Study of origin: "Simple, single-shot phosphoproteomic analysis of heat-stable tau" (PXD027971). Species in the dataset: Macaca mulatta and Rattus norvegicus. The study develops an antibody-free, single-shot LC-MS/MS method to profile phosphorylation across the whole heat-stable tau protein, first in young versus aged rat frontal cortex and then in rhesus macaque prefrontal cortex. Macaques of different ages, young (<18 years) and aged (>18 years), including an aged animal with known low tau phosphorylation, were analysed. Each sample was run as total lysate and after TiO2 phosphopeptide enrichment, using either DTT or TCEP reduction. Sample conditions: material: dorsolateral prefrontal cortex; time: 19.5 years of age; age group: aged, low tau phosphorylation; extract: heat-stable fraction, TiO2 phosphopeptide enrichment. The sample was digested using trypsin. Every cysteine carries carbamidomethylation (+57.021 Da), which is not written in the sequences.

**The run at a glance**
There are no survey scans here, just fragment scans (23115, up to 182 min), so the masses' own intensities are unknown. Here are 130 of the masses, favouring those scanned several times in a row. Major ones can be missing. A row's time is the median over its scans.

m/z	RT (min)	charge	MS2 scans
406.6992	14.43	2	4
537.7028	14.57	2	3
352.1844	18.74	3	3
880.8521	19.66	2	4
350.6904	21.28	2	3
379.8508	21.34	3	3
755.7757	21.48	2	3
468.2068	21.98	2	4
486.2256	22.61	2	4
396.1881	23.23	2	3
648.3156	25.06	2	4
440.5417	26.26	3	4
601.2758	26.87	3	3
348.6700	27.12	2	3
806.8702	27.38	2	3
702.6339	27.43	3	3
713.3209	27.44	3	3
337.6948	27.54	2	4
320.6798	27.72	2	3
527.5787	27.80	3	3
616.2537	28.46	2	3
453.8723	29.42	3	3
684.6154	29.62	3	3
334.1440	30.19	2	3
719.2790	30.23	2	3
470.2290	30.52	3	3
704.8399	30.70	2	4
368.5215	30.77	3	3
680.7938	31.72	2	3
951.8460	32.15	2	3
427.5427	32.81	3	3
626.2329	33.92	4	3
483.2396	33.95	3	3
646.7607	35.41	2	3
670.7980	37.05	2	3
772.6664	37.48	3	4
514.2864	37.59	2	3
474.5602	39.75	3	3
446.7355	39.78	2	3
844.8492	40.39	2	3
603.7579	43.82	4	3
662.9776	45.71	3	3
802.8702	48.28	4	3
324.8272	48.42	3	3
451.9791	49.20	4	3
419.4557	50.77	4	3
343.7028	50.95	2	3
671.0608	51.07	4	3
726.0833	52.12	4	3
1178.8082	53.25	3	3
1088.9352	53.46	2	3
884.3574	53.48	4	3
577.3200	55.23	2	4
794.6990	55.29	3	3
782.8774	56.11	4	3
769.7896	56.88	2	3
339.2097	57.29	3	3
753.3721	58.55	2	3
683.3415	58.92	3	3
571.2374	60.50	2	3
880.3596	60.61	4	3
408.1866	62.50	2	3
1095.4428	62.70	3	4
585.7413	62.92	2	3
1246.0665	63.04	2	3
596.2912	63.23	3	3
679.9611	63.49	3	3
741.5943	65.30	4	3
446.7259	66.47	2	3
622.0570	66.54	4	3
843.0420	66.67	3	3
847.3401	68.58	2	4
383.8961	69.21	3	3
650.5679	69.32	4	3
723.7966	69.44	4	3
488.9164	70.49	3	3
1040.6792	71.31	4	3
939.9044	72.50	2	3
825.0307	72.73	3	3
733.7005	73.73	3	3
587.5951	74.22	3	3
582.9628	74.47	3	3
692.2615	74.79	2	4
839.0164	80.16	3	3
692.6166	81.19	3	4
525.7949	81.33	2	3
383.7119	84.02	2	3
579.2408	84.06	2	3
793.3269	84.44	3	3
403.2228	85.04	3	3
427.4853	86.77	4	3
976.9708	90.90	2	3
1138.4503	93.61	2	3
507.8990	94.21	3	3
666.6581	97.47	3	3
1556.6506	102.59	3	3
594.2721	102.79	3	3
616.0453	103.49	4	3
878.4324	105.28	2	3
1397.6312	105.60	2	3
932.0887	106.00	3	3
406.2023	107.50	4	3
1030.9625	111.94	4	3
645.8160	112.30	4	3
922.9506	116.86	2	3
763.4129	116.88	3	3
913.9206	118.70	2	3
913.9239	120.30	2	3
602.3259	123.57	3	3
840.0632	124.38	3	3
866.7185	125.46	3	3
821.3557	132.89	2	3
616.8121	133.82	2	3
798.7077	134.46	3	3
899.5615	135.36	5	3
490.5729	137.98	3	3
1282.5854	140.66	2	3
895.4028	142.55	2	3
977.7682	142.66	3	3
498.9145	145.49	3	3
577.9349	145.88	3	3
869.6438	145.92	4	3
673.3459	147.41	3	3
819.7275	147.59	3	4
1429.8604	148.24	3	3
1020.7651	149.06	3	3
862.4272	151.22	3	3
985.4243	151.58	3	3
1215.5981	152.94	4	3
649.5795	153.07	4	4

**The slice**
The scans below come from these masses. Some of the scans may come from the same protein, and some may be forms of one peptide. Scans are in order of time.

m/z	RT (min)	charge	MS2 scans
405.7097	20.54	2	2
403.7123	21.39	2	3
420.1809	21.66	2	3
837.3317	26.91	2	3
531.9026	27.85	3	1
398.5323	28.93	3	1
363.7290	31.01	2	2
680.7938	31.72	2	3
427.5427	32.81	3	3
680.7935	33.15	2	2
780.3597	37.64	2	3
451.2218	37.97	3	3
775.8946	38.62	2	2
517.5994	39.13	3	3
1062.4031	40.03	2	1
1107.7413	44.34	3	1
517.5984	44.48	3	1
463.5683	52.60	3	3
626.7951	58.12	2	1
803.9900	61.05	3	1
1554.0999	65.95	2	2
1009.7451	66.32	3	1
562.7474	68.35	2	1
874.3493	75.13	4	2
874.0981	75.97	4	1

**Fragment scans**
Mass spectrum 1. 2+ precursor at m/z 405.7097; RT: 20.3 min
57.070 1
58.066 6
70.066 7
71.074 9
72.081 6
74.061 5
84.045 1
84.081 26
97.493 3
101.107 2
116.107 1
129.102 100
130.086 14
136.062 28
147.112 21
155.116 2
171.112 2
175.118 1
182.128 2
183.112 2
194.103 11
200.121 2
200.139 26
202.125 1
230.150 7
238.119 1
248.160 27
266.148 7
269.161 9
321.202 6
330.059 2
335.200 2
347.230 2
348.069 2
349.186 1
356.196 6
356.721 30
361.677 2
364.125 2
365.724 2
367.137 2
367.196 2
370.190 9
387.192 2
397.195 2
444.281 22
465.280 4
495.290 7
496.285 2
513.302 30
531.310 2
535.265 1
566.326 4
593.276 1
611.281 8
Marked peaks: {"147.112": "y1 +K", "248.160": "y2 +T", "347.230": "y3 +V", "444.281": "y4 +P", "611.281": "y5 +S(+79.97)", "370.190": "y6++ +K", "200.139": "b2 +AK", "367.137": "b3 +S(+79.97)", "129.102": "y1-H2O", "130.086": "y1-NH3", "230.150": "y2-H2O", "513.302": "y5-H3PO4", "321.202": "y6-H3PO4++", "361.677": "y6-NH3++", "182.128": "b2-H2O", "183.112": "b2-NH3", "269.161": "b3-H3PO4", "465.280": "b5-H3PO4", "566.326": "b6-H3PO4", "356.721": "prec-H3PO4++", "397.195": "prec-NH3++", "364.125": "int S(+79.97)PV", "70.066": "immonium P", "72.081": "immonium V", "74.061": "immonium T", "84.081": "immonium K-NH3", "101.107": "immonium K"}
Matches:
- AKS(+79.97)PVTK [95%]
From: Neurofilament medium polypeptide (NEFM, F6XT64)

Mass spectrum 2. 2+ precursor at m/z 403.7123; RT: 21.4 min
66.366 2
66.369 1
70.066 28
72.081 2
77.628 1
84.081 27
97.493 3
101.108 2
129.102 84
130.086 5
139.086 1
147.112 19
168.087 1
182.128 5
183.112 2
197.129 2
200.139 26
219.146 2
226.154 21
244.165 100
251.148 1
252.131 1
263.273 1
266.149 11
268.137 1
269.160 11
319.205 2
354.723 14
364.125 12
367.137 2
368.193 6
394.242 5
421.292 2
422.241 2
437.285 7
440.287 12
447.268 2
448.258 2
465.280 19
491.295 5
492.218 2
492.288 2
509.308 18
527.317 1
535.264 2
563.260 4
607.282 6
Marked peaks: {"147.112": "y1 +K", "244.165": "y2 +P", "440.287": "y4 +PV", "607.282": "y5 +S(+79.97)", "368.193": "y6++ +K", "200.139": "b2 +AK", "367.137": "b3 +S(+79.97)", "563.260": "b5 +PV", "129.102": "y1-H2O", "130.086": "y1-NH3", "226.154": "y2-H2O", "509.308": "y5-H3PO4", "319.205": "y6-H3PO4++", "182.128": "b2-H2O", "183.112": "b2-NH3", "269.160": "b3-H3PO4", "465.280": "b5-H3PO4", "535.264": "a5", "354.723": "prec-H3PO4++", "197.129": "int PV", "364.125": "int S(+79.97)PV", "492.218": "int KS(+79.97)PV", "70.066": "immonium P", "72.081": "immonium V", "84.081": "immonium K-NH3", "101.108": "immonium K"}
Matches:
- AKS(+79.97)PVPK [99%]
From: Neurofilament medium polypeptide (NEFM, F6XT64)

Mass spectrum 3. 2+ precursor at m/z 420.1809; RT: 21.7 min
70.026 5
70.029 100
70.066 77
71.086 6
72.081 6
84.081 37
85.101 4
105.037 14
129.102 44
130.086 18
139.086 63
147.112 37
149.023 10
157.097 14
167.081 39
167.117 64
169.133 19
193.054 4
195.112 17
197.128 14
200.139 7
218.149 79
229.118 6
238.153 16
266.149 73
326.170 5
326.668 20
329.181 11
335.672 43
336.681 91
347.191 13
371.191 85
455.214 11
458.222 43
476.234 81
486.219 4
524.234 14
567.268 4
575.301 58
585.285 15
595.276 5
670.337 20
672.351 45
Marked peaks: {"147.112": "y1 +K", "218.149": "y2 +A", "347.191": "y3 +E", "476.234": "y4 +E", "575.301": "y5 +V", "672.351": "y6 +P", "336.681": "y6++", "129.102": "y1-H2O", "130.086": "y1-NH3", "200.139": "y2-H2O", "329.181": "y3-H2O", "458.222": "y4-H2O", "167.081": "b2-H3PO4", "266.149": "b3-H3PO4", "524.234": "b5-H3PO4", "595.276": "b6-H3PO4", "371.191": "prec-H3PO4++", "169.133": "int PV-CO", "197.128": "int PV", "229.118": "int VE", "326.170": "int PVE", "455.214": "int PVEE", "70.066": "immonium P", "72.081": "immonium V", "84.081": "immonium K-NH3"}
Matches:
- S(+79.97)PVEEAK [99%]
From: Neurofilament medium polypeptide (NEFM, F6XT64)

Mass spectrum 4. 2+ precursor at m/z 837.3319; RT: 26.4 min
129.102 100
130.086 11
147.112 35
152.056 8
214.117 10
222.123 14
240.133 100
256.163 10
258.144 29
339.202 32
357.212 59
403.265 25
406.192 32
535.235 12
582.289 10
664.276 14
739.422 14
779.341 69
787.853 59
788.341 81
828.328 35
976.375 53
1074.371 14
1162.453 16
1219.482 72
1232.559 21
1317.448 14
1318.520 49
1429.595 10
Marked peaks: {"147.112": "y1 +K", "406.192": "y4 +GSD", "535.235": "y5 +E", "664.276": "y6 +E", "1317.448": "y13", "258.144": "b2 +EK", "357.212": "b3 +V", "129.102": "y1-H2O", "130.086": "y1-NH3", "976.375": "y10-H3PO4", "1162.453": "y12-H3PO4", "240.133": "b2-H2O", "339.202": "b3-H2O", "582.289": "b6-H2O", "788.341": "prec-H3PO4++", "828.328": "prec-H2O++", "214.117": "int VGG"}
Matches:
- EKVGGEGGS(+79.97)EEEGSDK [99%]
From: Neurofilament medium polypeptide (NEFM, F6XT64)

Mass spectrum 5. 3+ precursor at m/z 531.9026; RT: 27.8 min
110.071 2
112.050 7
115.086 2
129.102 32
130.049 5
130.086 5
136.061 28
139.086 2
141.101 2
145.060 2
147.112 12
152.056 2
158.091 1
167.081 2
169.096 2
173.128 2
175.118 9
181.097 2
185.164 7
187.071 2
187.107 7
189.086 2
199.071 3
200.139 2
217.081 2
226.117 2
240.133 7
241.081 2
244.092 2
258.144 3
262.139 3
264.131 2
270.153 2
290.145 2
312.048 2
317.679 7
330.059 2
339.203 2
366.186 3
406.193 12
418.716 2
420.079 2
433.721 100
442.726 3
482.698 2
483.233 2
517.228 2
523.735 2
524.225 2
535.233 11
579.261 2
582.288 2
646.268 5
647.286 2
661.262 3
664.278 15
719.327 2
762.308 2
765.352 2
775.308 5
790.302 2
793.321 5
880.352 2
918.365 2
Compared with scan 4, this peptide measures about 79.96 Da lighter. The peaks in common include scan 4's b2, y1, y4, y5 and y6.
Marked peaks: {"147.112": "y1 +K", "262.139": "y2 +D", "406.193": "y4 +GS", "535.233": "y5 +E", "664.278": "y6 +E", "793.321": "y7 +E", "880.352": "y8 +S", "258.144": "b2 +EK", "129.102": "y1-H2O", "130.086": "y1-NH3", "517.228": "y5-H2O", "646.268": "y6-H2O", "775.308": "y7-H2O", "240.133": "b2-H2O", "339.203": "b3-H2O", "582.288": "b6-H2O", "244.092": "int GGE"}
Matches:
- EKVGGEGGSEEEGSDK [99%]
From: Neurofilament medium polypeptide (NEFM, F6XT64)

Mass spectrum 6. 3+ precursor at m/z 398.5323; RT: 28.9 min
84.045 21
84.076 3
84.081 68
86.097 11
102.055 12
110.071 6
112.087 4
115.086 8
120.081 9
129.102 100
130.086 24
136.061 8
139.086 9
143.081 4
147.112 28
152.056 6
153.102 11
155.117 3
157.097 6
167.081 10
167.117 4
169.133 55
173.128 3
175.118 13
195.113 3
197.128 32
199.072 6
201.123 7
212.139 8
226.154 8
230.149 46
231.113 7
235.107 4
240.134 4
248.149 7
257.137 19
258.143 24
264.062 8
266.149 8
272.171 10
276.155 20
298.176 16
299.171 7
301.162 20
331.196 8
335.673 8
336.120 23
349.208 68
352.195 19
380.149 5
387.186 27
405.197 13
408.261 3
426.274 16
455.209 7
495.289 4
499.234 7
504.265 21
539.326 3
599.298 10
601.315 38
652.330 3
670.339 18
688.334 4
Marked peaks: {"147.112": "y1 +K", "276.155": "y2 +E", "405.197": "y3 +E", "504.265": "y4 +V", "601.315": "y5 +P", "301.162": "y5++", "499.234": "y8++ +TKS(+79.97)", "197.128": "b2 +PV", "298.176": "b3 +T", "426.274": "b4 +K", "129.102": "y1-H2O", "130.086": "y1-NH3", "258.143": "y2-H2O", "387.186": "y3-H2O", "670.339": "y6-H3PO4", "335.673": "y6-H3PO4++", "408.261": "b4-H2O", "495.289": "b5-H3PO4", "248.149": "b5-H3PO4++", "169.133": "a2", "455.209": "int PVEE", "84.045": "immonium E-H2O", "84.081": "immonium K-NH3", "102.055": "immonium E"}
Matches:
- PVTKS(+79.97)PVEEK [99%]
From: Neurofilament medium polypeptide (NEFM, F6XT64)

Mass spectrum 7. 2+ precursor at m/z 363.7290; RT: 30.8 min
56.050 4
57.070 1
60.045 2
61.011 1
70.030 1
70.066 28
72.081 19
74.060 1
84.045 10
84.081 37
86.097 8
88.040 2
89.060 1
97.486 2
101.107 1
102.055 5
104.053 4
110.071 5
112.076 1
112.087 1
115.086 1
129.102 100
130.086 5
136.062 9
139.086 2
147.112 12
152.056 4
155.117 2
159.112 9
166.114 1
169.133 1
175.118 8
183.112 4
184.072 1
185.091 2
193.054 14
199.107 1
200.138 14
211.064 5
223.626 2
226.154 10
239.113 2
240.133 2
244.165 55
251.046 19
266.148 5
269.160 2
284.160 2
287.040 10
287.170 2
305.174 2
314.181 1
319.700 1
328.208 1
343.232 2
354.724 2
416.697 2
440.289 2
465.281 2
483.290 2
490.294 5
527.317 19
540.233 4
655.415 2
Relative to scan 2, this peptide measures about 79.97 Da lighter. Shared peaks include scan 2's b2, y1, y2 and y4. Shifted by that mass, divided by the ion's charge: that scan's b3 to 287.170, b5 to 483.290, y5 to 527.317, y6++ to 328.208.
Marked peaks: {"147.112": "y1 +K", "244.165": "y2 +P", "343.232": "y3 +V", "440.289": "y4 +P", "527.317": "y5 +S", "655.415": "y6 +K", "328.208": "y6++", "200.138": "b2 +AK", "287.170": "b3 +S", "483.290": "b5 +PV", "129.102": "y1-H2O", "130.086": "y1-NH3", "226.154": "y2-H2O", "319.700": "y6-NH3++", "183.112": "b2-NH3", "269.160": "b3-H2O", "465.281": "b5-H2O", "354.724": "prec-H2O++", "266.148": "int SPV-H2O", "284.160": "int SPV", "60.045": "immonium S", "70.066": "immonium P", "72.081": "immonium V", "84.081": "immonium K-NH3", "101.107": "immonium K"}
Matches:
- AKSPVPK [99%]
From: Neurofilament medium polypeptide (NEFM, F6XT64)

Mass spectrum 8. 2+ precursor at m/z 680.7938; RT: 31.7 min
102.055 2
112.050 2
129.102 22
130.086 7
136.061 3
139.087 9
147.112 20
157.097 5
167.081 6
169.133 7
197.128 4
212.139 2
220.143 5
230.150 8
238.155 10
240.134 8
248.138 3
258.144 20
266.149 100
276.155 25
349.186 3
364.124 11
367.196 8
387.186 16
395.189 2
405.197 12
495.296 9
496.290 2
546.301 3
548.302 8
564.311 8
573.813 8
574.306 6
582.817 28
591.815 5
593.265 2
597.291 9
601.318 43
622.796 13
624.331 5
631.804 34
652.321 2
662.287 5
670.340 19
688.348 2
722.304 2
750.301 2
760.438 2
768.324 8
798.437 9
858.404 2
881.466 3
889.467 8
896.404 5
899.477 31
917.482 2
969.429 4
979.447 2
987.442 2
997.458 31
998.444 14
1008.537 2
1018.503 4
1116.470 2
Against scan 6, the neutral mass is about 167.00 Da heavier. Shared peaks include that scan's y1, y2, y3 and y5. Moved by the same mass: scan 6's b2 to 364.124 (b3 here), b4 to 593.265 (b5 here).
Marked peaks: {"147.112": "y1 +K", "276.155": "y2 +E", "405.197": "y3 +E", "601.318": "y5 +PV", "768.324": "y6 +S(+79.97)", "896.404": "y7 +K", "997.458": "y8 +T", "597.291": "y10++ +PV", "364.124": "b3 +S(+79.97)PV", "593.265": "b5 +TK", "129.102": "y1-H2O", "130.086": "y1-NH3", "258.144": "y2-H2O", "387.186": "y3-H2O", "670.340": "y6-H3PO4", "750.301": "y6-H2O", "798.437": "y7-H3PO4", "899.477": "y8-H3PO4", "979.447": "y8-H2O", "548.302": "y10-H3PO4++", "167.081": "b2-H3PO4", "266.149": "b3-H3PO4", "367.196": "b4-H3PO4", "495.296": "b5-H3PO4", "662.287": "b6-H3PO4", "858.404": "b8-H3PO4", "987.442": "b9-H3PO4", "631.804": "prec-H3PO4++", "169.133": "int PV-CO", "197.128": "int PV", "212.139": "int TK-H2O", "230.150": "int TK", "102.055": "immonium E"}
Matches:
- S(+79.97)PVTKS(+79.97)PVEEK [99%]
From: Neurofilament medium polypeptide (NEFM, F6XT64)

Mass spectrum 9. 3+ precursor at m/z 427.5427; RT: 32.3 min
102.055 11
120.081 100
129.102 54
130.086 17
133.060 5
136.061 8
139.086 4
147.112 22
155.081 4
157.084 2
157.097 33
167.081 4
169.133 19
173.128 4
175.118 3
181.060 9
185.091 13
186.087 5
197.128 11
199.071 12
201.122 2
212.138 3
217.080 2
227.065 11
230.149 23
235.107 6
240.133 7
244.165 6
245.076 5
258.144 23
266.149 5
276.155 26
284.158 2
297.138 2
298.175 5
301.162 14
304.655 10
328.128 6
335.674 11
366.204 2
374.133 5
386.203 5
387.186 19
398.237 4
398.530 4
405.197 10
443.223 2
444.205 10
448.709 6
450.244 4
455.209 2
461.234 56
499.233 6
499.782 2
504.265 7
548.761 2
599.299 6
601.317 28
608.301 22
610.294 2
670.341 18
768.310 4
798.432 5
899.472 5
Against scan 8, this peptide measures about 79.97 Da lighter. The peaks in common include scan 8's y1, y2, y3, y5 and y6. Moved by the same mass: that scan's b3 to 284.158.
Marked peaks: {"147.112": "y1 +K", "276.155": "y2 +E", "405.197": "y3 +E", "504.265": "y4 +V", "601.317": "y5 +P", "301.162": "y5++", "768.310": "y6 +S(+79.97)", "448.709": "y7++ +K", "499.233": "y8++ +T", "548.761": "y9++ +V", "398.530": "y10+++ +P", "185.091": "b2 +SP", "284.158": "b3 +V", "129.102": "y1-H2O", "130.086": "y1-NH3", "258.144": "y2-H2O", "387.186": "y3-H2O", "670.341": "y6-H3PO4", "335.674": "y6-H3PO4++", "798.432": "y7-H3PO4", "899.472": "y8-H3PO4", "450.244": "y8-H3PO4++", "499.782": "y9-H3PO4++", "167.081": "b2-H2O", "266.149": "b3-H2O", "157.097": "a2", "298.175": "int PVT", "455.209": "int PVEE", "102.055": "immonium E"}
Matches:
- SPVTKS(+79.97)PVEEK [99%]
From: Neurofilament medium polypeptide (NEFM, F6XT64)

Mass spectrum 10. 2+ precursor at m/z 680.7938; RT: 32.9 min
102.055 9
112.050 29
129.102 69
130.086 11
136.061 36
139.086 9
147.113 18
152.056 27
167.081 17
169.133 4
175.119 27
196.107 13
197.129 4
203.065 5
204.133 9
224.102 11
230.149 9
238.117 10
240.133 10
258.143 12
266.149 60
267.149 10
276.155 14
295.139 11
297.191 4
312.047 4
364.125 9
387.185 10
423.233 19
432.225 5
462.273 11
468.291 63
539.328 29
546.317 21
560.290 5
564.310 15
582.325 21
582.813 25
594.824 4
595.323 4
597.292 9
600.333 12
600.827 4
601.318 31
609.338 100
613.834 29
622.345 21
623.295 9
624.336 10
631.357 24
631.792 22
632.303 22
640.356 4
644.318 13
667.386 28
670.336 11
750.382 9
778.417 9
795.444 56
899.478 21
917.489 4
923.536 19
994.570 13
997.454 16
The same precursor as scan 8. The peaks in common include that scan's b3, y1, y2, y5, y8 and y10++.
Marked peaks: {"147.113": "y1 +K", "276.155": "y2 +E", "601.318": "y5 +PVE", "997.454": "y8 +TKS(+79.97)", "597.292": "y10++ +PV", "364.125": "b3 +S(+79.97)PV", "129.102": "y1-H2O", "130.086": "y1-NH3", "258.143": "y2-H2O", "387.185": "y3-H2O", "670.336": "y6-H3PO4", "899.478": "y8-H3PO4", "167.081": "b2-H3PO4", "266.149": "b3-H3PO4", "102.055": "immonium E"}
Matches:
- S(+79.97)PVTKS(+79.97)PVEEK [98%]
From: Neurofilament medium polypeptide (NEFM, F6XT64)

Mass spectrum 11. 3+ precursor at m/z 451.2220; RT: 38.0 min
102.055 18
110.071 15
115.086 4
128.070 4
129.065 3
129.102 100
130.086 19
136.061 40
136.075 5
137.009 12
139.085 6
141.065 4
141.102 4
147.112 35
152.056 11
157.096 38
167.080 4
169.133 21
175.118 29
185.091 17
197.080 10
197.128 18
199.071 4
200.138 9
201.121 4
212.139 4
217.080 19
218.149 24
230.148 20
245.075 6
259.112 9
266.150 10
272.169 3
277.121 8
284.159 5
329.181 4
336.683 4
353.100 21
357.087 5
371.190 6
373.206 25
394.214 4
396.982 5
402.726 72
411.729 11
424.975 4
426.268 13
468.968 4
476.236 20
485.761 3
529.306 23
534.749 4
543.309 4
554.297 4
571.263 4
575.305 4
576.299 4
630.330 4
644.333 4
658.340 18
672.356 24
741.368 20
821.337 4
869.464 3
Compared with scan 3, this peptide measures about 512.30 Da heavier. The peaks in common include that scan's y1, y2, y4, y5, y6 and y6++.
Marked peaks: {"147.112": "y1 +K", "218.149": "y2 +A", "476.236": "y4 +EE", "575.305": "y5 +V", "672.356": "y6 +P", "336.683": "y6++", "534.749": "y9++ +TKS(+79.97)", "185.091": "b2 +SP", "284.159": "b3 +V", "129.102": "y1-H2O", "130.086": "y1-NH3", "200.138": "y2-H2O", "201.121": "y2-NH3", "329.181": "y3-H2O", "741.368": "y7-H3PO4", "821.337": "y7-H2O", "371.190": "y7-H3PO4++", "869.464": "y8-H3PO4", "485.761": "y9-H3PO4++", "167.080": "b2-H2O", "266.150": "b3-H2O", "157.096": "a2", "426.268": "int PVTK", "102.055": "immonium E"}
Matches:
- SPVTKS(+79.97)PVEEAK [99%]
From: Neurofilament medium polypeptide (NEFM, F6XT64)

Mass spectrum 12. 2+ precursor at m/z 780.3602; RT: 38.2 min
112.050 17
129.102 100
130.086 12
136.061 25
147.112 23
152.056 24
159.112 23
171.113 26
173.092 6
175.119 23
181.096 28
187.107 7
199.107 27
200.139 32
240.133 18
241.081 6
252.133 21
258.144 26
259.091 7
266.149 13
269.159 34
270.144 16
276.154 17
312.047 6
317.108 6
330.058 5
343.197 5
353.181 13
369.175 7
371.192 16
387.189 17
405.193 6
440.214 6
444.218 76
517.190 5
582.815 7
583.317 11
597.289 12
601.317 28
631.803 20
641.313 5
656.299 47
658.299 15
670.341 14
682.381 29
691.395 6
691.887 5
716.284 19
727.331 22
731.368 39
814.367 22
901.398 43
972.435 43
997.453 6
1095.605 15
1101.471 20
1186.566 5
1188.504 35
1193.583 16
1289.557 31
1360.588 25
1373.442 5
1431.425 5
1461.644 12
Relative to scan 8, the neutral mass is about 199.13 Da heavier. Shared peaks include scan 8's y1, y2, y3, y5, y8 and y10++.
Marked peaks: {"147.112": "y1 +K", "276.154": "y2 +E", "405.193": "y3 +E", "601.317": "y5 +PV", "997.453": "y8 +TKS(+79.97)", "1193.583": "y10 +PV", "597.289": "y10++", "1360.588": "y11 +S(+79.97)", "200.139": "b2 +AK", "129.102": "y1-H2O", "130.086": "y1-NH3", "258.144": "y2-H2O", "387.189": "y3-H2O", "583.317": "y5-H2O", "670.341": "y6-H3PO4", "1095.605": "y10-H3PO4", "631.803": "y11-H3PO4++", "269.159": "b3-H3PO4", "1186.566": "b11-H3PO4", "731.368": "prec-H3PO4++"}
Matches:
- AKS(+79.97)PVTKS(+79.97)PVEEK [98%]
From: Neurofilament medium polypeptide (NEFM, F6XT64)

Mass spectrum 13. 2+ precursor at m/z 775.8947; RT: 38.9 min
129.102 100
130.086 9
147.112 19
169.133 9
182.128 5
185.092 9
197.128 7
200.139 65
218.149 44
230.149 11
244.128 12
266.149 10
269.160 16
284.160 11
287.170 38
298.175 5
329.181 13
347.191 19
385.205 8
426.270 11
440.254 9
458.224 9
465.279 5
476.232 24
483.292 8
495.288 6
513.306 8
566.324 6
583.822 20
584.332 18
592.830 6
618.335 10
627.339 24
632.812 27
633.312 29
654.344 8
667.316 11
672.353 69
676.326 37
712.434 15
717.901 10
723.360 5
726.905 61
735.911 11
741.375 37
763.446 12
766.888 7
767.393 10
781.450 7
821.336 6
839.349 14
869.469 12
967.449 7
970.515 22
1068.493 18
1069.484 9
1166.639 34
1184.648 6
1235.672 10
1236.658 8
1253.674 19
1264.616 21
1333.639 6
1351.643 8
Relative to scan 11, the neutral mass is about 199.13 Da heavier. Recurring here: that scan's y1, y2, y4 and y6. Shifted by that mass: scan 11's b3 to 483.292 (b5 here).
Marked peaks: {"147.112": "y1 +K", "218.149": "y2 +A", "347.191": "y3 +E", "476.232": "y4 +E", "672.353": "y6 +PV", "839.349": "y7 +S(+79.97)", "967.449": "y8 +K", "1068.493": "y9 +T", "1264.616": "y11 +PV", "632.812": "y11++", "1351.643": "y12 +S", "676.326": "y12++", "200.139": "b2 +AK", "287.170": "b3 +S", "483.292": "b5 +PV", "584.332": "b6 +T", "712.434": "b7 +K", "1333.639": "b12", "667.316": "b12++", "129.102": "y1-H2O", "130.086": "y1-NH3", "329.181": "y3-H2O", "458.224": "y4-H2O", "654.344": "y6-H2O", "741.375": "y7-H3PO4", "821.336": "y7-H2O", "869.469": "y8-H3PO4", "970.515": "y9-H3PO4", "1166.639": "y11-H3PO4", "583.822": "y11-H3PO4++", "1253.674": "y12-H3PO4", "627.339": "y12-H3PO4++", "182.128": "b2-H2O", "269.160": "b3-H2O", "465.279": "b5-H2O", "566.324": "b6-H2O", "781.450": "b8-H3PO4", "618.335": "b12-H3PO4++", "726.905": "prec-H3PO4++", "766.888": "prec-H2O++", "169.133": "int PV-CO", "185.092": "int SP", "197.128": "int PV", "230.149": "int TK", "266.149": "int SPV-H2O", "284.160": "int SPV", "298.175": "int PVT", "385.205": "int SPVT", "426.270": "int PVTK", "633.312": "y11++ M+1", "767.393": "prec-H2O++ M+1"}
Matches:
- AKSPVTKS(+79.97)PVEEAK [99%]
From: Neurofilament medium polypeptide (NEFM, F6XT64)

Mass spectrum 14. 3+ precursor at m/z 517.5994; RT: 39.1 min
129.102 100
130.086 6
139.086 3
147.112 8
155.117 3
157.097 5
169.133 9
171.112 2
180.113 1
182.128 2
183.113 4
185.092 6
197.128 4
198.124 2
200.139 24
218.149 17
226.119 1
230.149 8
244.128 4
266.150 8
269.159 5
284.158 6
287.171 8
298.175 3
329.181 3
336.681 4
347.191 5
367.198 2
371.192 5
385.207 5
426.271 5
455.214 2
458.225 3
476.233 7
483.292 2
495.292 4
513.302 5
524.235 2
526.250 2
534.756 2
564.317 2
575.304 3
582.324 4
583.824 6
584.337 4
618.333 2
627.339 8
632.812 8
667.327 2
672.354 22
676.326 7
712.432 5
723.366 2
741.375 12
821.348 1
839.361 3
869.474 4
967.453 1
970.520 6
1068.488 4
Same neutral mass as scan 13, in a different charge state and at about the same time. Shared peaks include scan 13's y3, y4, y6, y7, y8, y9, y11++ and y12++.
Marked peaks: {"147.112": "y1 +K", "218.149": "y2 +A", "347.191": "y3 +E", "476.233": "y4 +E", "575.304": "y5 +V", "672.354": "y6 +P", "336.681": "y6++", "839.361": "y7 +S(+79.97)", "967.453": "y8 +K", "1068.488": "y9 +T", "534.756": "y9++", "632.812": "y11++ +PV", "676.326": "y12++ +S", "200.139": "b2 +AK", "287.171": "b3 +S", "483.292": "b5 +PV", "584.337": "b6 +T", "712.432": "b7 +K", "667.327": "b12++", "129.102": "y1-H2O", "130.086": "y1-NH3", "329.181": "y3-H2O", "458.225": "y4-H2O", "741.375": "y7-H3PO4", "821.348": "y7-H2O", "371.192": "y7-H3PO4++", "869.474": "y8-H3PO4", "970.520": "y9-H3PO4", "583.824": "y11-H3PO4++", "627.339": "y12-H3PO4++", "182.128": "b2-H2O", "183.113": "b2-NH3", "269.159": "b3-H2O", "367.198": "b4-NH3", "284.158": "b6-NH3++", "618.333": "b12-H3PO4++", "157.097": "int SP-CO", "169.133": "int PV-CO", "185.092": "int SP", "197.128": "int PV", "230.149": "int TK", "298.175": "int PVT", "385.207": "int SPVT", "426.271": "int PVTK", "455.214": "int PVEE", "526.250": "int PVEEA"}
Matches:
- AKSPVTKS(+79.97)PVEEAK [99%]
From: Neurofilament medium polypeptide (NEFM, F6XT64)

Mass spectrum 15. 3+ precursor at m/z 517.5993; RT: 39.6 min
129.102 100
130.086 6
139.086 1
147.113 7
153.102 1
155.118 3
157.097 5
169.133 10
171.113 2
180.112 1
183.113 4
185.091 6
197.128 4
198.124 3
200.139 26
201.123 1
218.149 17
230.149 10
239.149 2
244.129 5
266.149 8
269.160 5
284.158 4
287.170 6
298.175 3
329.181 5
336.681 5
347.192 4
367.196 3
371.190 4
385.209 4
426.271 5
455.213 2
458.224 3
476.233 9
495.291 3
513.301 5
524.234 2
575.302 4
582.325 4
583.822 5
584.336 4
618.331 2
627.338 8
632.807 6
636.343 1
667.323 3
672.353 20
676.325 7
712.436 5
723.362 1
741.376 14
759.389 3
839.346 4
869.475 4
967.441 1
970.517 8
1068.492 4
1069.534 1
Same precursor as scan 14. The peaks in common include that scan's y5, y6, y6++, y7, y8, y9, y11++ and y12++.
Marked peaks: {"147.113": "y1 +K", "218.149": "y2 +A", "347.192": "y3 +E", "476.233": "y4 +E", "575.302": "y5 +V", "672.353": "y6 +P", "336.681": "y6++", "839.346": "y7 +S(+79.97)", "967.441": "y8 +K", "1068.492": "y9 +T", "632.807": "y11++ +PV", "676.325": "y12++ +S", "200.139": "b2 +AK", "287.170": "b3 +S", "584.336": "b6 +PVT", "712.436": "b7 +K", "667.323": "b12++", "129.102": "y1-H2O", "130.086": "y1-NH3", "201.123": "y2-NH3", "329.181": "y3-H2O", "458.224": "y4-H2O", "741.376": "y7-H3PO4", "371.190": "y7-H3PO4++", "869.475": "y8-H3PO4", "970.517": "y9-H3PO4", "583.822": "y11-H3PO4++", "627.338": "y12-H3PO4++", "183.113": "b2-NH3", "269.160": "b3-H2O", "367.196": "b4-NH3", "284.158": "b6-NH3++", "618.331": "b12-H3PO4++", "157.097": "int SP-CO", "169.133": "int PV-CO", "185.091": "int SP", "197.128": "int PV", "230.149": "int TK", "298.175": "int PVT", "385.209": "int SPVT", "426.271": "int PVTK", "455.213": "int PVEE"}
Matches:
- AKSPVTKS(+79.97)PVEEAK [99%]
From: Neurofilament medium polypeptide (NEFM, F6XT64)

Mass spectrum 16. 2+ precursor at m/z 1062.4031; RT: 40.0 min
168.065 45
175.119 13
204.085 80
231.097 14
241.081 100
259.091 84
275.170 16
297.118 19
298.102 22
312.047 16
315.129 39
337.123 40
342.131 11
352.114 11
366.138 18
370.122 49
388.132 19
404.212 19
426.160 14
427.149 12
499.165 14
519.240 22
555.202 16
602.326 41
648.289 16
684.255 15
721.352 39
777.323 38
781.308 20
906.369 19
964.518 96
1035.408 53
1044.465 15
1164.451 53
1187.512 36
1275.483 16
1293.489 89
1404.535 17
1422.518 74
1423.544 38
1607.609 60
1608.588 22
Marked peaks: {"275.170": "y3 +GAK", "404.212": "y4 +E", "519.240": "y5 +D", "777.323": "y7 +EE", "906.369": "y8 +E", "1035.408": "y9 +E", "1164.451": "y10 +E", "1293.489": "y11 +E", "1422.518": "y12 +E", "1607.609": "y14 +GQ", "259.091": "b2 +EE", "388.132": "b3 +E", "1275.483": "y11-H2O", "1404.535": "y12-H2O", "241.081": "b2-H2O", "370.122": "b3-H2O", "499.165": "b4-H2O", "231.097": "a2", "297.118": "int EGQ-H2O", "315.129": "int EGQ"}
Matches:
- EEEEGQEEEEEEEDEGAK [99%]
From: Neurofilament medium polypeptide (NEFM, F6XT64)

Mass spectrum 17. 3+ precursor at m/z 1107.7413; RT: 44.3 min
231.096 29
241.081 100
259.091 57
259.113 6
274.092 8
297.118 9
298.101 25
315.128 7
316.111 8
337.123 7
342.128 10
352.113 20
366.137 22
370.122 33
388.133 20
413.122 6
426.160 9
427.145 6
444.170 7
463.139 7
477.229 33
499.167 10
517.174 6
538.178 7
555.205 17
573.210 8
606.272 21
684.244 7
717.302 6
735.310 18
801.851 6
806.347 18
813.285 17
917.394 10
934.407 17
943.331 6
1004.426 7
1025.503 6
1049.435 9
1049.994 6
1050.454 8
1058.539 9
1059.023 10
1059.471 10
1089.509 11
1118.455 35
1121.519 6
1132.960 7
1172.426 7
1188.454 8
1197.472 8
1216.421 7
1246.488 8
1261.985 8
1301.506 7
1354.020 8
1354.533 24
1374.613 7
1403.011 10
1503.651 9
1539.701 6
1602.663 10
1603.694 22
Marked peaks: {"477.229": "y5", "606.272": "y6 +E", "735.310": "y7 +E", "806.347": "y8 +A", "934.407": "y9 +Q", "1049.435": "y10 +D", "1216.421": "y11 +S(+79.97)", "1403.011": "y25++", "259.091": "b2 +EE", "388.133": "b3 +E", "517.174": "b4 +E", "717.302": "y7-H2O", "1118.455": "y11-H3PO4", "1374.613": "y14-H3PO4", "1503.651": "y15-H3PO4", "1172.426": "y21-H2O++", "1354.020": "y25-H3PO4++", "241.081": "b2-H2O", "370.122": "b3-H2O", "499.167": "b4-H2O", "684.244": "b6-H2O", "813.285": "b7-H2O", "231.096": "a2", "297.118": "int EGQ-H2O", "298.101": "int EEG-H2O", "315.128": "int EGQ", "316.111": "int EEG", "444.170": "int EEGQ", "1354.533": "y25-H3PO4++ M+1"}
Matches:
- EEEEGQEEEEEEEDEGAKS(+79.97)DQAEEGGSEK [90%]
From: Neurofilament medium polypeptide (NEFM, F6XT64)

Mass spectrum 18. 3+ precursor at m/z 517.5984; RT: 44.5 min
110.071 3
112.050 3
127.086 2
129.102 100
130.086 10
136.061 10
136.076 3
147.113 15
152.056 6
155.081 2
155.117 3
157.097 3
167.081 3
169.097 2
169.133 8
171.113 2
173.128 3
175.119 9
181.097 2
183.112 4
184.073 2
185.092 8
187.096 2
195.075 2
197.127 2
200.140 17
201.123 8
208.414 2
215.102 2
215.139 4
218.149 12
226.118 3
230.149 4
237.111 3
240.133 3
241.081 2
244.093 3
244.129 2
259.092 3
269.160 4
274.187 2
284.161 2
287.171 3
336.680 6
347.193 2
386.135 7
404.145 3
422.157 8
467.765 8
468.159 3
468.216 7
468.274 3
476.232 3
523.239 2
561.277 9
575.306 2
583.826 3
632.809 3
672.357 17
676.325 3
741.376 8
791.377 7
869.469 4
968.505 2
The same neutral mass as scan 13, at another charge, but 6 min later. Recurring here: scan 13's b3, y1, y2, y3, y4, y6, y11++ and y12++.
Marked peaks: {"147.113": "y1 +K", "218.149": "y2 +A", "347.193": "y3 +E", "476.232": "y4 +E", "575.306": "y5 +V", "672.357": "y6 +P", "336.680": "y6++", "632.809": "y11++", "676.325": "y12++ +S", "200.140": "b2 +AK", "287.171": "b3 +S", "129.102": "y1-H2O", "130.086": "y1-NH3", "201.123": "y2-NH3", "741.376": "y7-H3PO4", "869.469": "y8-H3PO4", "583.826": "y11-H3PO4++", "183.112": "b2-NH3", "269.160": "b3-H2O", "284.161": "b6-NH3++"}
Matches:
- AKSPVTKS(+79.97)PVEEAK [95%]
From: Neurofilament medium polypeptide (NEFM, F6XT64)

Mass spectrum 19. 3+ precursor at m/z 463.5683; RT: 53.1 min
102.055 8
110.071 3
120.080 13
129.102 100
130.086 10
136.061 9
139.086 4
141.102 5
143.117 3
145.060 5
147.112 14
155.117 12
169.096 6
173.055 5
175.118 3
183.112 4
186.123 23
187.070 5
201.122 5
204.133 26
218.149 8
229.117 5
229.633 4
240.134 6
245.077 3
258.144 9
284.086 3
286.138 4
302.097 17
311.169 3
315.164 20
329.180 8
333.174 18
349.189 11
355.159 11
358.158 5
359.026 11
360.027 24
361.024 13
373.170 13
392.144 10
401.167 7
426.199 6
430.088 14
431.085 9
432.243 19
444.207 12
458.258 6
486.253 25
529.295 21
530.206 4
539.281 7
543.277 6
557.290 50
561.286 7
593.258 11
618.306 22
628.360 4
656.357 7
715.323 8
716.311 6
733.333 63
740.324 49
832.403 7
Marked peaks: {"147.112": "y1 +K", "204.133": "y2 +G", "333.174": "y3 +E", "432.243": "y4 +V", "561.286": "y5 +E", "618.306": "y6 +G", "733.333": "y7 +N(+0.98)", "832.403": "y8 +V", "258.144": "b2 +KE", "373.170": "b3 +D", "486.253": "b4 +I", "557.290": "b5 +A", "656.357": "b6 +V", "129.102": "y1-H2O", "130.086": "y1-NH3", "186.123": "y2-H2O", "315.164": "y3-H2O", "543.277": "y5-H2O", "715.323": "y7-H2O", "716.311": "y7-NH3", "240.134": "b2-H2O", "355.159": "b3-H2O", "539.281": "b5-H2O", "458.258": "a4", "529.295": "a5", "628.360": "a6", "145.060": "int N(+0.98)G-CO", "173.055": "int N(+0.98)G", "187.070": "int GE", "201.122": "int DI-CO", "229.117": "int DI", "245.077": "int ED", "284.086": "int N(+0.98)GE-H2O", "286.138": "int AVN(+0.98)", "302.097": "int N(+0.98)GE", "358.158": "int EDI", "401.167": "int VN(+0.98)GE", "102.055": "immonium E"}
Matches:
- KEDIAVN(+0.98)GEVEGK [99%]
From: Neurofilament medium polypeptide (NEFM, F6XT64)

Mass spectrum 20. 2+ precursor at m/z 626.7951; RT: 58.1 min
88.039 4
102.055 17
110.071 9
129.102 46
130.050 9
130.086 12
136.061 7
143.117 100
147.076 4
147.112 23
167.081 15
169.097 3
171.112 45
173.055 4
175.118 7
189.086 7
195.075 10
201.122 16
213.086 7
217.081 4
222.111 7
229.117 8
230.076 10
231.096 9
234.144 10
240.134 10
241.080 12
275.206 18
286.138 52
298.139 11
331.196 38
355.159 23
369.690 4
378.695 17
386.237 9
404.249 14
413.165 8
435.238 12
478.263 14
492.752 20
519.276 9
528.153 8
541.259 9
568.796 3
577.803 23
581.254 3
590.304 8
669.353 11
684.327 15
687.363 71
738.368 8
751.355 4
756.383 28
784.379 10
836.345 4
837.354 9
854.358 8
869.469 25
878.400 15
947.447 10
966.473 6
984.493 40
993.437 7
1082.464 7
Marked peaks: {"147.112": "y1 +K", "275.206": "y2 +K", "404.249": "y3 +E", "519.276": "y4 +D", "590.304": "y5 +A", "687.363": "y6 +P", "854.358": "y7 +S(+79.97)", "1082.464": "y9 +DL", "171.112": "b2 +GL", "286.138": "b3 +D", "129.102": "y1-H2O", "130.086": "y1-NH3", "386.237": "y3-H2O", "669.353": "y6-H2O", "756.383": "y7-H3PO4", "836.345": "y7-H2O", "378.695": "y7-H3PO4++", "869.469": "y8-H3PO4", "435.238": "y8-H3PO4++", "984.493": "y9-H3PO4", "492.752": "y9-H3PO4++", "751.355": "b8-H3PO4", "143.117": "a2", "577.803": "prec-H3PO4++", "169.097": "int PA", "201.122": "int LD-CO", "229.117": "int LD", "413.165": "int PADE", "541.259": "int PADEK", "88.039": "immonium D", "102.055": "immonium E"}
Matches:
- GLDLS(+79.97)PADEKK [99%]
From: Neurofilament medium polypeptide (NEFM, F6XT64)

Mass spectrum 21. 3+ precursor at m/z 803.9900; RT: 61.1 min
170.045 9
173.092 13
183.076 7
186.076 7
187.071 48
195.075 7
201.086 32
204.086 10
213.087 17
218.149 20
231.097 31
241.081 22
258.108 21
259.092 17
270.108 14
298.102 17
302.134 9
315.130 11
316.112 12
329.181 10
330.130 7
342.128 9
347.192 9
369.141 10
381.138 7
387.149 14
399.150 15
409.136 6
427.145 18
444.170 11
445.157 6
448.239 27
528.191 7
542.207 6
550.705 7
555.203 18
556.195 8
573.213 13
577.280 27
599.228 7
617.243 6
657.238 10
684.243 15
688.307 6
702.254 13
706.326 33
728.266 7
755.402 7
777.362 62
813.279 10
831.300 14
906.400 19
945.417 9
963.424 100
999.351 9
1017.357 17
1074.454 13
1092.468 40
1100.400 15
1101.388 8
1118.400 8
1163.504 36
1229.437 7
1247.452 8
Marked peaks: {"218.149": "y2 +AK", "347.192": "y3 +E", "448.239": "y4 +T", "577.280": "y5 +E", "706.326": "y6 +E", "777.362": "y7 +A", "906.400": "y8 +E", "963.424": "y9 +G", "1092.468": "y10 +E", "1163.504": "y11 +A", "259.092": "b2 +EE", "316.112": "b3 +G", "445.157": "b4 +E", "573.213": "b5 +Q", "702.254": "b6 +E", "831.300": "b7 +E", "1017.357": "b9 +GE", "1118.400": "b10 +T", "1247.452": "b11 +E", "329.181": "y3-H2O", "688.307": "y6-H2O", "945.417": "y9-H2O", "1074.454": "y10-H2O", "241.081": "b2-H2O", "298.102": "b3-H2O", "427.145": "b4-H2O", "555.203": "b5-H2O", "556.195": "b5-NH3", "684.243": "b6-H2O", "813.279": "b7-H2O", "999.351": "b9-H2O", "1100.400": "b10-H2O", "1101.388": "b10-NH3", "1229.437": "b11-H2O", "231.097": "a2", "173.092": "int EA-CO", "183.076": "int EA-H2O", "187.071": "int EG", "201.086": "int EA", "258.108": "int EQ", "302.134": "int TEA", "315.130": "int GEQ", "330.130": "int EAE", "369.141": "int EQE-H2O", "387.149": "int EQE", "444.170": "int EGEQ"}
Matches:
- EEGEQEEGETEAEGEAEETEAK [99%]
From: Neurofilament medium polypeptide (NEFM, F6XT64)

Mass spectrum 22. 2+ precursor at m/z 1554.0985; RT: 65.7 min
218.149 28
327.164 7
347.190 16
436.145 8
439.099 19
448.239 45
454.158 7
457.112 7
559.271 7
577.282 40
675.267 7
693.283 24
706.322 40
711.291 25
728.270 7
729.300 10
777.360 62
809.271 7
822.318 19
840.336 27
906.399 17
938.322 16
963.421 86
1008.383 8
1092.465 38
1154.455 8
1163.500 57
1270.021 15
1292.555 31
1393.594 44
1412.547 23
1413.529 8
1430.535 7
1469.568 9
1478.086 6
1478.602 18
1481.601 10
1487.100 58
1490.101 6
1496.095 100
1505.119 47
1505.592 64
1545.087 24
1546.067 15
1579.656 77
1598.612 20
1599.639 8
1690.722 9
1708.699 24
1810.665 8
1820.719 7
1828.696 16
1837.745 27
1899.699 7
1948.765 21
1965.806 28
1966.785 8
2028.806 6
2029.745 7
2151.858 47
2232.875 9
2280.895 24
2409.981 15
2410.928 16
Relative to scan 21, the neutral mass is about 697.23 Da heavier. Shared peaks include that scan's y4, y5, y6, y7, y8, y9, y10 and y11.
Marked peaks: {"218.149": "y2 +AK", "347.190": "y3 +E", "448.239": "y4 +T", "577.282": "y5 +E", "706.322": "y6 +E", "777.360": "y7 +A", "906.399": "y8 +E", "963.421": "y9 +G", "1092.465": "y10 +E", "1163.500": "y11 +A", "1292.555": "y12 +E", "1393.594": "y13 +T", "1579.656": "y15 +GE", "1708.699": "y16 +E", "1837.745": "y17 +E", "1965.806": "y18 +Q", "2151.858": "y20 +GE", "2280.895": "y21 +E", "559.271": "y5-H2O", "1505.592": "y14-NH3", "1820.719": "y17-NH3", "1948.765": "y18-NH3", "729.300": "b7-H3PO4", "809.271": "b7-H2O", "938.322": "b8-H2O", "1430.535": "b13-H3PO4", "2232.875": "b21-H3PO4", "1505.119": "prec-H3PO4++", "1545.087": "prec-H2O++"}
Matches:
- EGSS(+79.97)EKEEGEQEEGETEAEGEAEETEAK [55%]
- EGS(+79.97)SEKEEGEQEEGETEAEGEAEETEAK [40%]
These differ only in where the modification sits.
From: Neurofilament medium polypeptide (NEFM, F6XT64)

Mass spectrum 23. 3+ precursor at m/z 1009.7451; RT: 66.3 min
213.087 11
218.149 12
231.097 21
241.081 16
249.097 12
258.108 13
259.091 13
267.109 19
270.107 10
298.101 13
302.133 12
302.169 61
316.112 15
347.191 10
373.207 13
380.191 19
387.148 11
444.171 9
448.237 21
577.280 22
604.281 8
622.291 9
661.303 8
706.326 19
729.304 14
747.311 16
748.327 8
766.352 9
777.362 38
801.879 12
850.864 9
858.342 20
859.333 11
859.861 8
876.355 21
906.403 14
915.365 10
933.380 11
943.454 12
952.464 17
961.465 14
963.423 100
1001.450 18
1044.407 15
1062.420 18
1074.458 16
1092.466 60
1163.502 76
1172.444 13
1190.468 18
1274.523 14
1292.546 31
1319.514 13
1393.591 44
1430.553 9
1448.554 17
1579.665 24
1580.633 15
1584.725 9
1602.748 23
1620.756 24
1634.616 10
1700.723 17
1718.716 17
Against scan 21, this peptide measures about 617.27 Da heavier. The peaks in common include scan 21's y4, y5, y6, y7, y8, y9, y10 and y11. Moved by the same mass: scan 21's b2 to 876.355 (b8 here), b3 to 933.380 (b9 here), b4 to 1062.420 (b10 here), b5 to 1190.468 (b11 here), b6 to 1319.514 (b12 here).
Marked peaks: {"218.149": "y2 +AK", "347.191": "y3 +E", "448.237": "y4 +T", "577.280": "y5 +E", "706.326": "y6 +E", "777.362": "y7 +A", "906.403": "y8 +E", "963.423": "y9 +G", "1092.466": "y10 +E", "1163.502": "y11 +A", "1292.546": "y12 +E", "1393.591": "y13 +T", "1579.665": "y15 +GE", "747.311": "b7", "876.355": "b8 +E", "933.380": "b9 +G", "1062.420": "b10 +E", "1190.468": "b11 +Q", "1319.514": "b12 +E", "1448.554": "b13 +E", "1634.616": "b15 +GE", "1074.458": "y10-H2O", "1274.523": "y12-H2O", "729.304": "b7-H2O", "858.342": "b8-H2O", "859.333": "b8-NH3", "915.365": "b9-H2O", "1044.407": "b10-H2O", "1430.553": "b13-H2O", "213.087": "int ET-H2O", "231.097": "int ET", "241.081": "int EE-H2O", "258.108": "int EQ", "259.091": "int EE", "298.101": "int EEG-H2O", "302.133": "int TEA", "316.112": "int EEG", "387.148": "int EQE", "444.171": "int EGEQ"}
Matches:
- EGSSEKEEGEQEEGETEAEGEAEETEAK [99%]
From: Neurofilament medium polypeptide (NEFM, F6XT64)

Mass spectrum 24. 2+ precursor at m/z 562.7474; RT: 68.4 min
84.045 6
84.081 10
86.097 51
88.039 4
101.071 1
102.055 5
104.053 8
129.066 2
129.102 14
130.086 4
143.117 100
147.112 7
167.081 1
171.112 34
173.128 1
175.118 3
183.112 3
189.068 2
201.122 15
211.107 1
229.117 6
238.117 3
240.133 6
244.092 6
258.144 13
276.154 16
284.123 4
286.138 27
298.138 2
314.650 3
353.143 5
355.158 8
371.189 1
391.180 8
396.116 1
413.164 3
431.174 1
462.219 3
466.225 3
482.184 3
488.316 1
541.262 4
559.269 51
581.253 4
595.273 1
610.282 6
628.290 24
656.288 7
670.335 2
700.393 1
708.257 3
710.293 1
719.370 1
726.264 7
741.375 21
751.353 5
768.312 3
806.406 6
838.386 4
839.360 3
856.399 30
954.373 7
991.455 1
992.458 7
Against scan 20, this peptide measures about 128.10 Da lighter. The peaks in common include that scan's b2, b3 and y1. Moved by the same mass: that scan's y3 to 276.154 (y2 here), y4 to 391.180 (y3 here), y5 to 462.219 (y4 here), y6 to 559.269 (y5 here), y7 to 726.264 (y6 here).
Marked peaks: {"147.112": "y1 +K", "276.154": "y2 +E", "391.180": "y3 +D", "462.219": "y4 +A", "559.269": "y5 +P", "726.264": "y6 +S(+79.97)", "954.373": "y8 +DL", "171.112": "b2 +GL", "286.138": "b3 +D", "129.102": "y1-H2O", "130.086": "y1-NH3", "541.262": "y5-H2O", "628.290": "y6-H3PO4", "708.257": "y6-H2O", "314.650": "y6-H3PO4++", "741.375": "y7-H3PO4", "371.189": "y7-H3PO4++", "856.399": "y8-H3PO4", "751.353": "b8-H3PO4", "143.117": "a2", "258.144": "a3", "201.122": "int LD-CO", "229.117": "int LD", "284.123": "int PAD", "396.116": "int DLS(+79.97)", "413.164": "int PADE", "84.045": "immonium E-H2O", "84.081": "immonium K-NH3", "86.097": "immonium L/I", "88.039": "immonium D", "102.055": "immonium E"}
Matches:
- GLDLS(+79.97)PADEK [99%]
From: Neurofilament medium polypeptide (NEFM, F6XT64)

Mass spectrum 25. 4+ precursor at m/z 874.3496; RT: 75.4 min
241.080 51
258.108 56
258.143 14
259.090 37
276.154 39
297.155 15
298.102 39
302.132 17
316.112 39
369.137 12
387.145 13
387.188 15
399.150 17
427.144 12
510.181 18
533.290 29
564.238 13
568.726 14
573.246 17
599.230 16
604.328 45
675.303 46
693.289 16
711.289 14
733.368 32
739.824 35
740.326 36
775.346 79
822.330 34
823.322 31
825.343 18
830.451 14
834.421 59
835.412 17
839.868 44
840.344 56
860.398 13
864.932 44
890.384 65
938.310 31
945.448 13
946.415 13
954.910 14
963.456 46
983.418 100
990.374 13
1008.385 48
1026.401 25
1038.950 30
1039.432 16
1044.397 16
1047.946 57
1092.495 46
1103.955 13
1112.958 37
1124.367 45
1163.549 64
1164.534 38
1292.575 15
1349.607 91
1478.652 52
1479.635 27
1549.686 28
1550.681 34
Marked peaks: {"276.154": "y2 +EK", "533.290": "y4 +KE", "604.328": "y5 +A", "733.368": "y6 +E", "834.421": "y7 +T", "963.456": "y8 +E", "1092.495": "y9 +E", "1163.549": "y10 +A", "1292.575": "y11 +E", "1349.607": "y12 +G", "675.303": "y12++", "1478.652": "y13 +E", "739.824": "y13++", "1549.686": "y14 +A", "775.346": "y14++", "839.868": "y15++ +E", "890.384": "y16++ +T", "954.910": "y17++ +E", "983.418": "y18++ +G", "1047.946": "y19++ +E", "1008.385": "b18++", "258.143": "y2-H2O", "387.188": "y3-H2O", "945.448": "y8-H2O", "946.415": "y17-NH3++", "1038.950": "y19-H2O++", "1039.432": "y19-NH3++", "1103.955": "y20-NH3++", "938.310": "b8-H2O", "1044.397": "b10-H3PO4", "1124.367": "b10-H2O", "241.080": "int EE-H2O", "258.108": "int EQ", "259.090": "int EE", "298.102": "int EEG-H2O", "302.132": "int TEA", "316.112": "int EEG", "740.326": "y13++ M+1", "1550.681": "y14 M+1"}
Matches:
- EGSS(+79.97)EKEEGEQEEGETEAEGEAEETEAKEEK selected as M+1 [50%]
- EGS(+79.97)SEKEEGEQEEGETEAEGEAEETEAKEEK selected as M+1 [45%]
These differ only in where the modification sits.
From: Neurofilament medium polypeptide (NEFM, F6XT64)

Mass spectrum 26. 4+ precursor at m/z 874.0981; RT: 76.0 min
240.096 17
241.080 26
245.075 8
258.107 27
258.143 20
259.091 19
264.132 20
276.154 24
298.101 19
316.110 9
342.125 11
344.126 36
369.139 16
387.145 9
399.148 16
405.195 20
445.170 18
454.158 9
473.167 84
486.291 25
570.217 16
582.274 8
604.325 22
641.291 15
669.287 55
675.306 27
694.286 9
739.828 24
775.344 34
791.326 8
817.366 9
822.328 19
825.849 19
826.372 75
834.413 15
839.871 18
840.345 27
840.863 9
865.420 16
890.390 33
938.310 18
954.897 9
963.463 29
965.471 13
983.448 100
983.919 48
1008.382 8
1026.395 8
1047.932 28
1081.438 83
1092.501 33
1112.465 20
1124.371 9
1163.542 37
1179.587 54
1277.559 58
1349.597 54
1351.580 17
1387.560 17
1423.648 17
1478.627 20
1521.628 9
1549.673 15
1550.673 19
Marked peaks: {"276.154": "y2 +EK", "405.195": "y3 +E", "604.325": "y5 +AK", "834.413": "y7 +TE", "963.463": "y8 +E", "1092.501": "y9 +E", "1163.542": "y10 +A", "582.274": "y10++", "1349.597": "y12 +GE", "675.306": "y12++", "1478.627": "y13 +E", "739.828": "y13++", "1549.673": "y14 +A", "775.344": "y14++", "839.871": "y15++ +E", "890.390": "y16++ +T", "954.897": "y17++ +E", "1047.932": "y19++ +EG", "1112.465": "y20++ +E", "1008.382": "b18++", "258.143": "y2-H2O", "938.310": "b8-H2O", "1124.371": "b10-H2O", "240.096": "int AEG-H2O", "258.107": "int AEG", "298.101": "int EEG-H2O", "316.110": "int EEG", "1550.673": "y14 M+1"}
Matches:
- EGSS(+79.97)EKEEGEQEEGETEAEGEAEETEAKEEK [55%]
- EGS(+79.97)SEKEEGEQEEGETEAEGEAEETEAKEEK [45%]
These differ only in where the modification sits.
From: Neurofilament medium polypeptide (NEFM, F6XT64)

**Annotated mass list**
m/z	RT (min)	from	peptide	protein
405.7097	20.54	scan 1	AKS(+79.97)PVTK	NEFM
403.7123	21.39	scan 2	AKS(+79.97)PVPK	NEFM
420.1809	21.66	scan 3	S(+79.97)PVEEAK	NEFM
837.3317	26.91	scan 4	EKVGGEGGS(+79.97)EEEGSDK	NEFM
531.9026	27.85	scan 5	EKVGGEGGSEEEGSDK	NEFM
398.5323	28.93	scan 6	PVTKS(+79.97)PVEEK	NEFM
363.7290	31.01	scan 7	AKSPVPK	NEFM
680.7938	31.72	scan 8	S(+79.97)PVTKS(+79.97)PVEEK	NEFM
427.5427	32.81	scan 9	SPVTKS(+79.97)PVEEK	NEFM
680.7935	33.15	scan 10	S(+79.97)PVTKS(+79.97)PVEEK	NEFM
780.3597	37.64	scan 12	AKS(+79.97)PVTKS(+79.97)PVEEK	NEFM
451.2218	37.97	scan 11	SPVTKS(+79.97)PVEEAK	NEFM
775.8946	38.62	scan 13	AKSPVTKS(+79.97)PVEEAK	NEFM
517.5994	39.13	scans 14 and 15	AKSPVTKS(+79.97)PVEEAK	NEFM
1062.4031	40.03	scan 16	EEEEGQEEEEEEEDEGAK	NEFM
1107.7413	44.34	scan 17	EEEEGQEEEEEEEDEGAKS(+79.97)DQAEEGGSEK	NEFM
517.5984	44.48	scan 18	AKSPVTKS(+79.97)PVEEAK	NEFM
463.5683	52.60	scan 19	KEDIAVN(+0.98)GEVEGK	NEFM
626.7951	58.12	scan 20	GLDLS(+79.97)PADEKK	NEFM
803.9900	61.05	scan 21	EEGEQEEGETEAEGEAEETEAK	NEFM
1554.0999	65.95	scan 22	EGSS(+79.97)EKEEGEQEEGETEAEGEAEETEAK (site uncertain)	NEFM
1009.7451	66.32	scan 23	EGSSEKEEGEQEEGETEAEGEAEETEAK	NEFM
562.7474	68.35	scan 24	GLDLS(+79.97)PADEK	NEFM
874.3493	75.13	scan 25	EGSS(+79.97)EKEEGEQEEGETEAEGEAEETEAKEEK selected as M+1 (site uncertain)	NEFM
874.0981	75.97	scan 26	EGSS(+79.97)EKEEGEQEEGETEAEGEAEETEAKEEK (site uncertain)	NEFM

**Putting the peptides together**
- Scans 1, 2, 3, 4, 5, 6, 7, 8, 9, 10, 11, 12, 13, 14, 15, 16, 17, 18, 19, 20, 21, 22, 23, 24, 25 and 26: 17 peptides of Neurofilament medium polypeptide (NEFM, F6XT64). These scans cover residues 530-589, 616-622, 629-641, 681-694, 778-793, 800-812 and 836-846 of its 919 residues.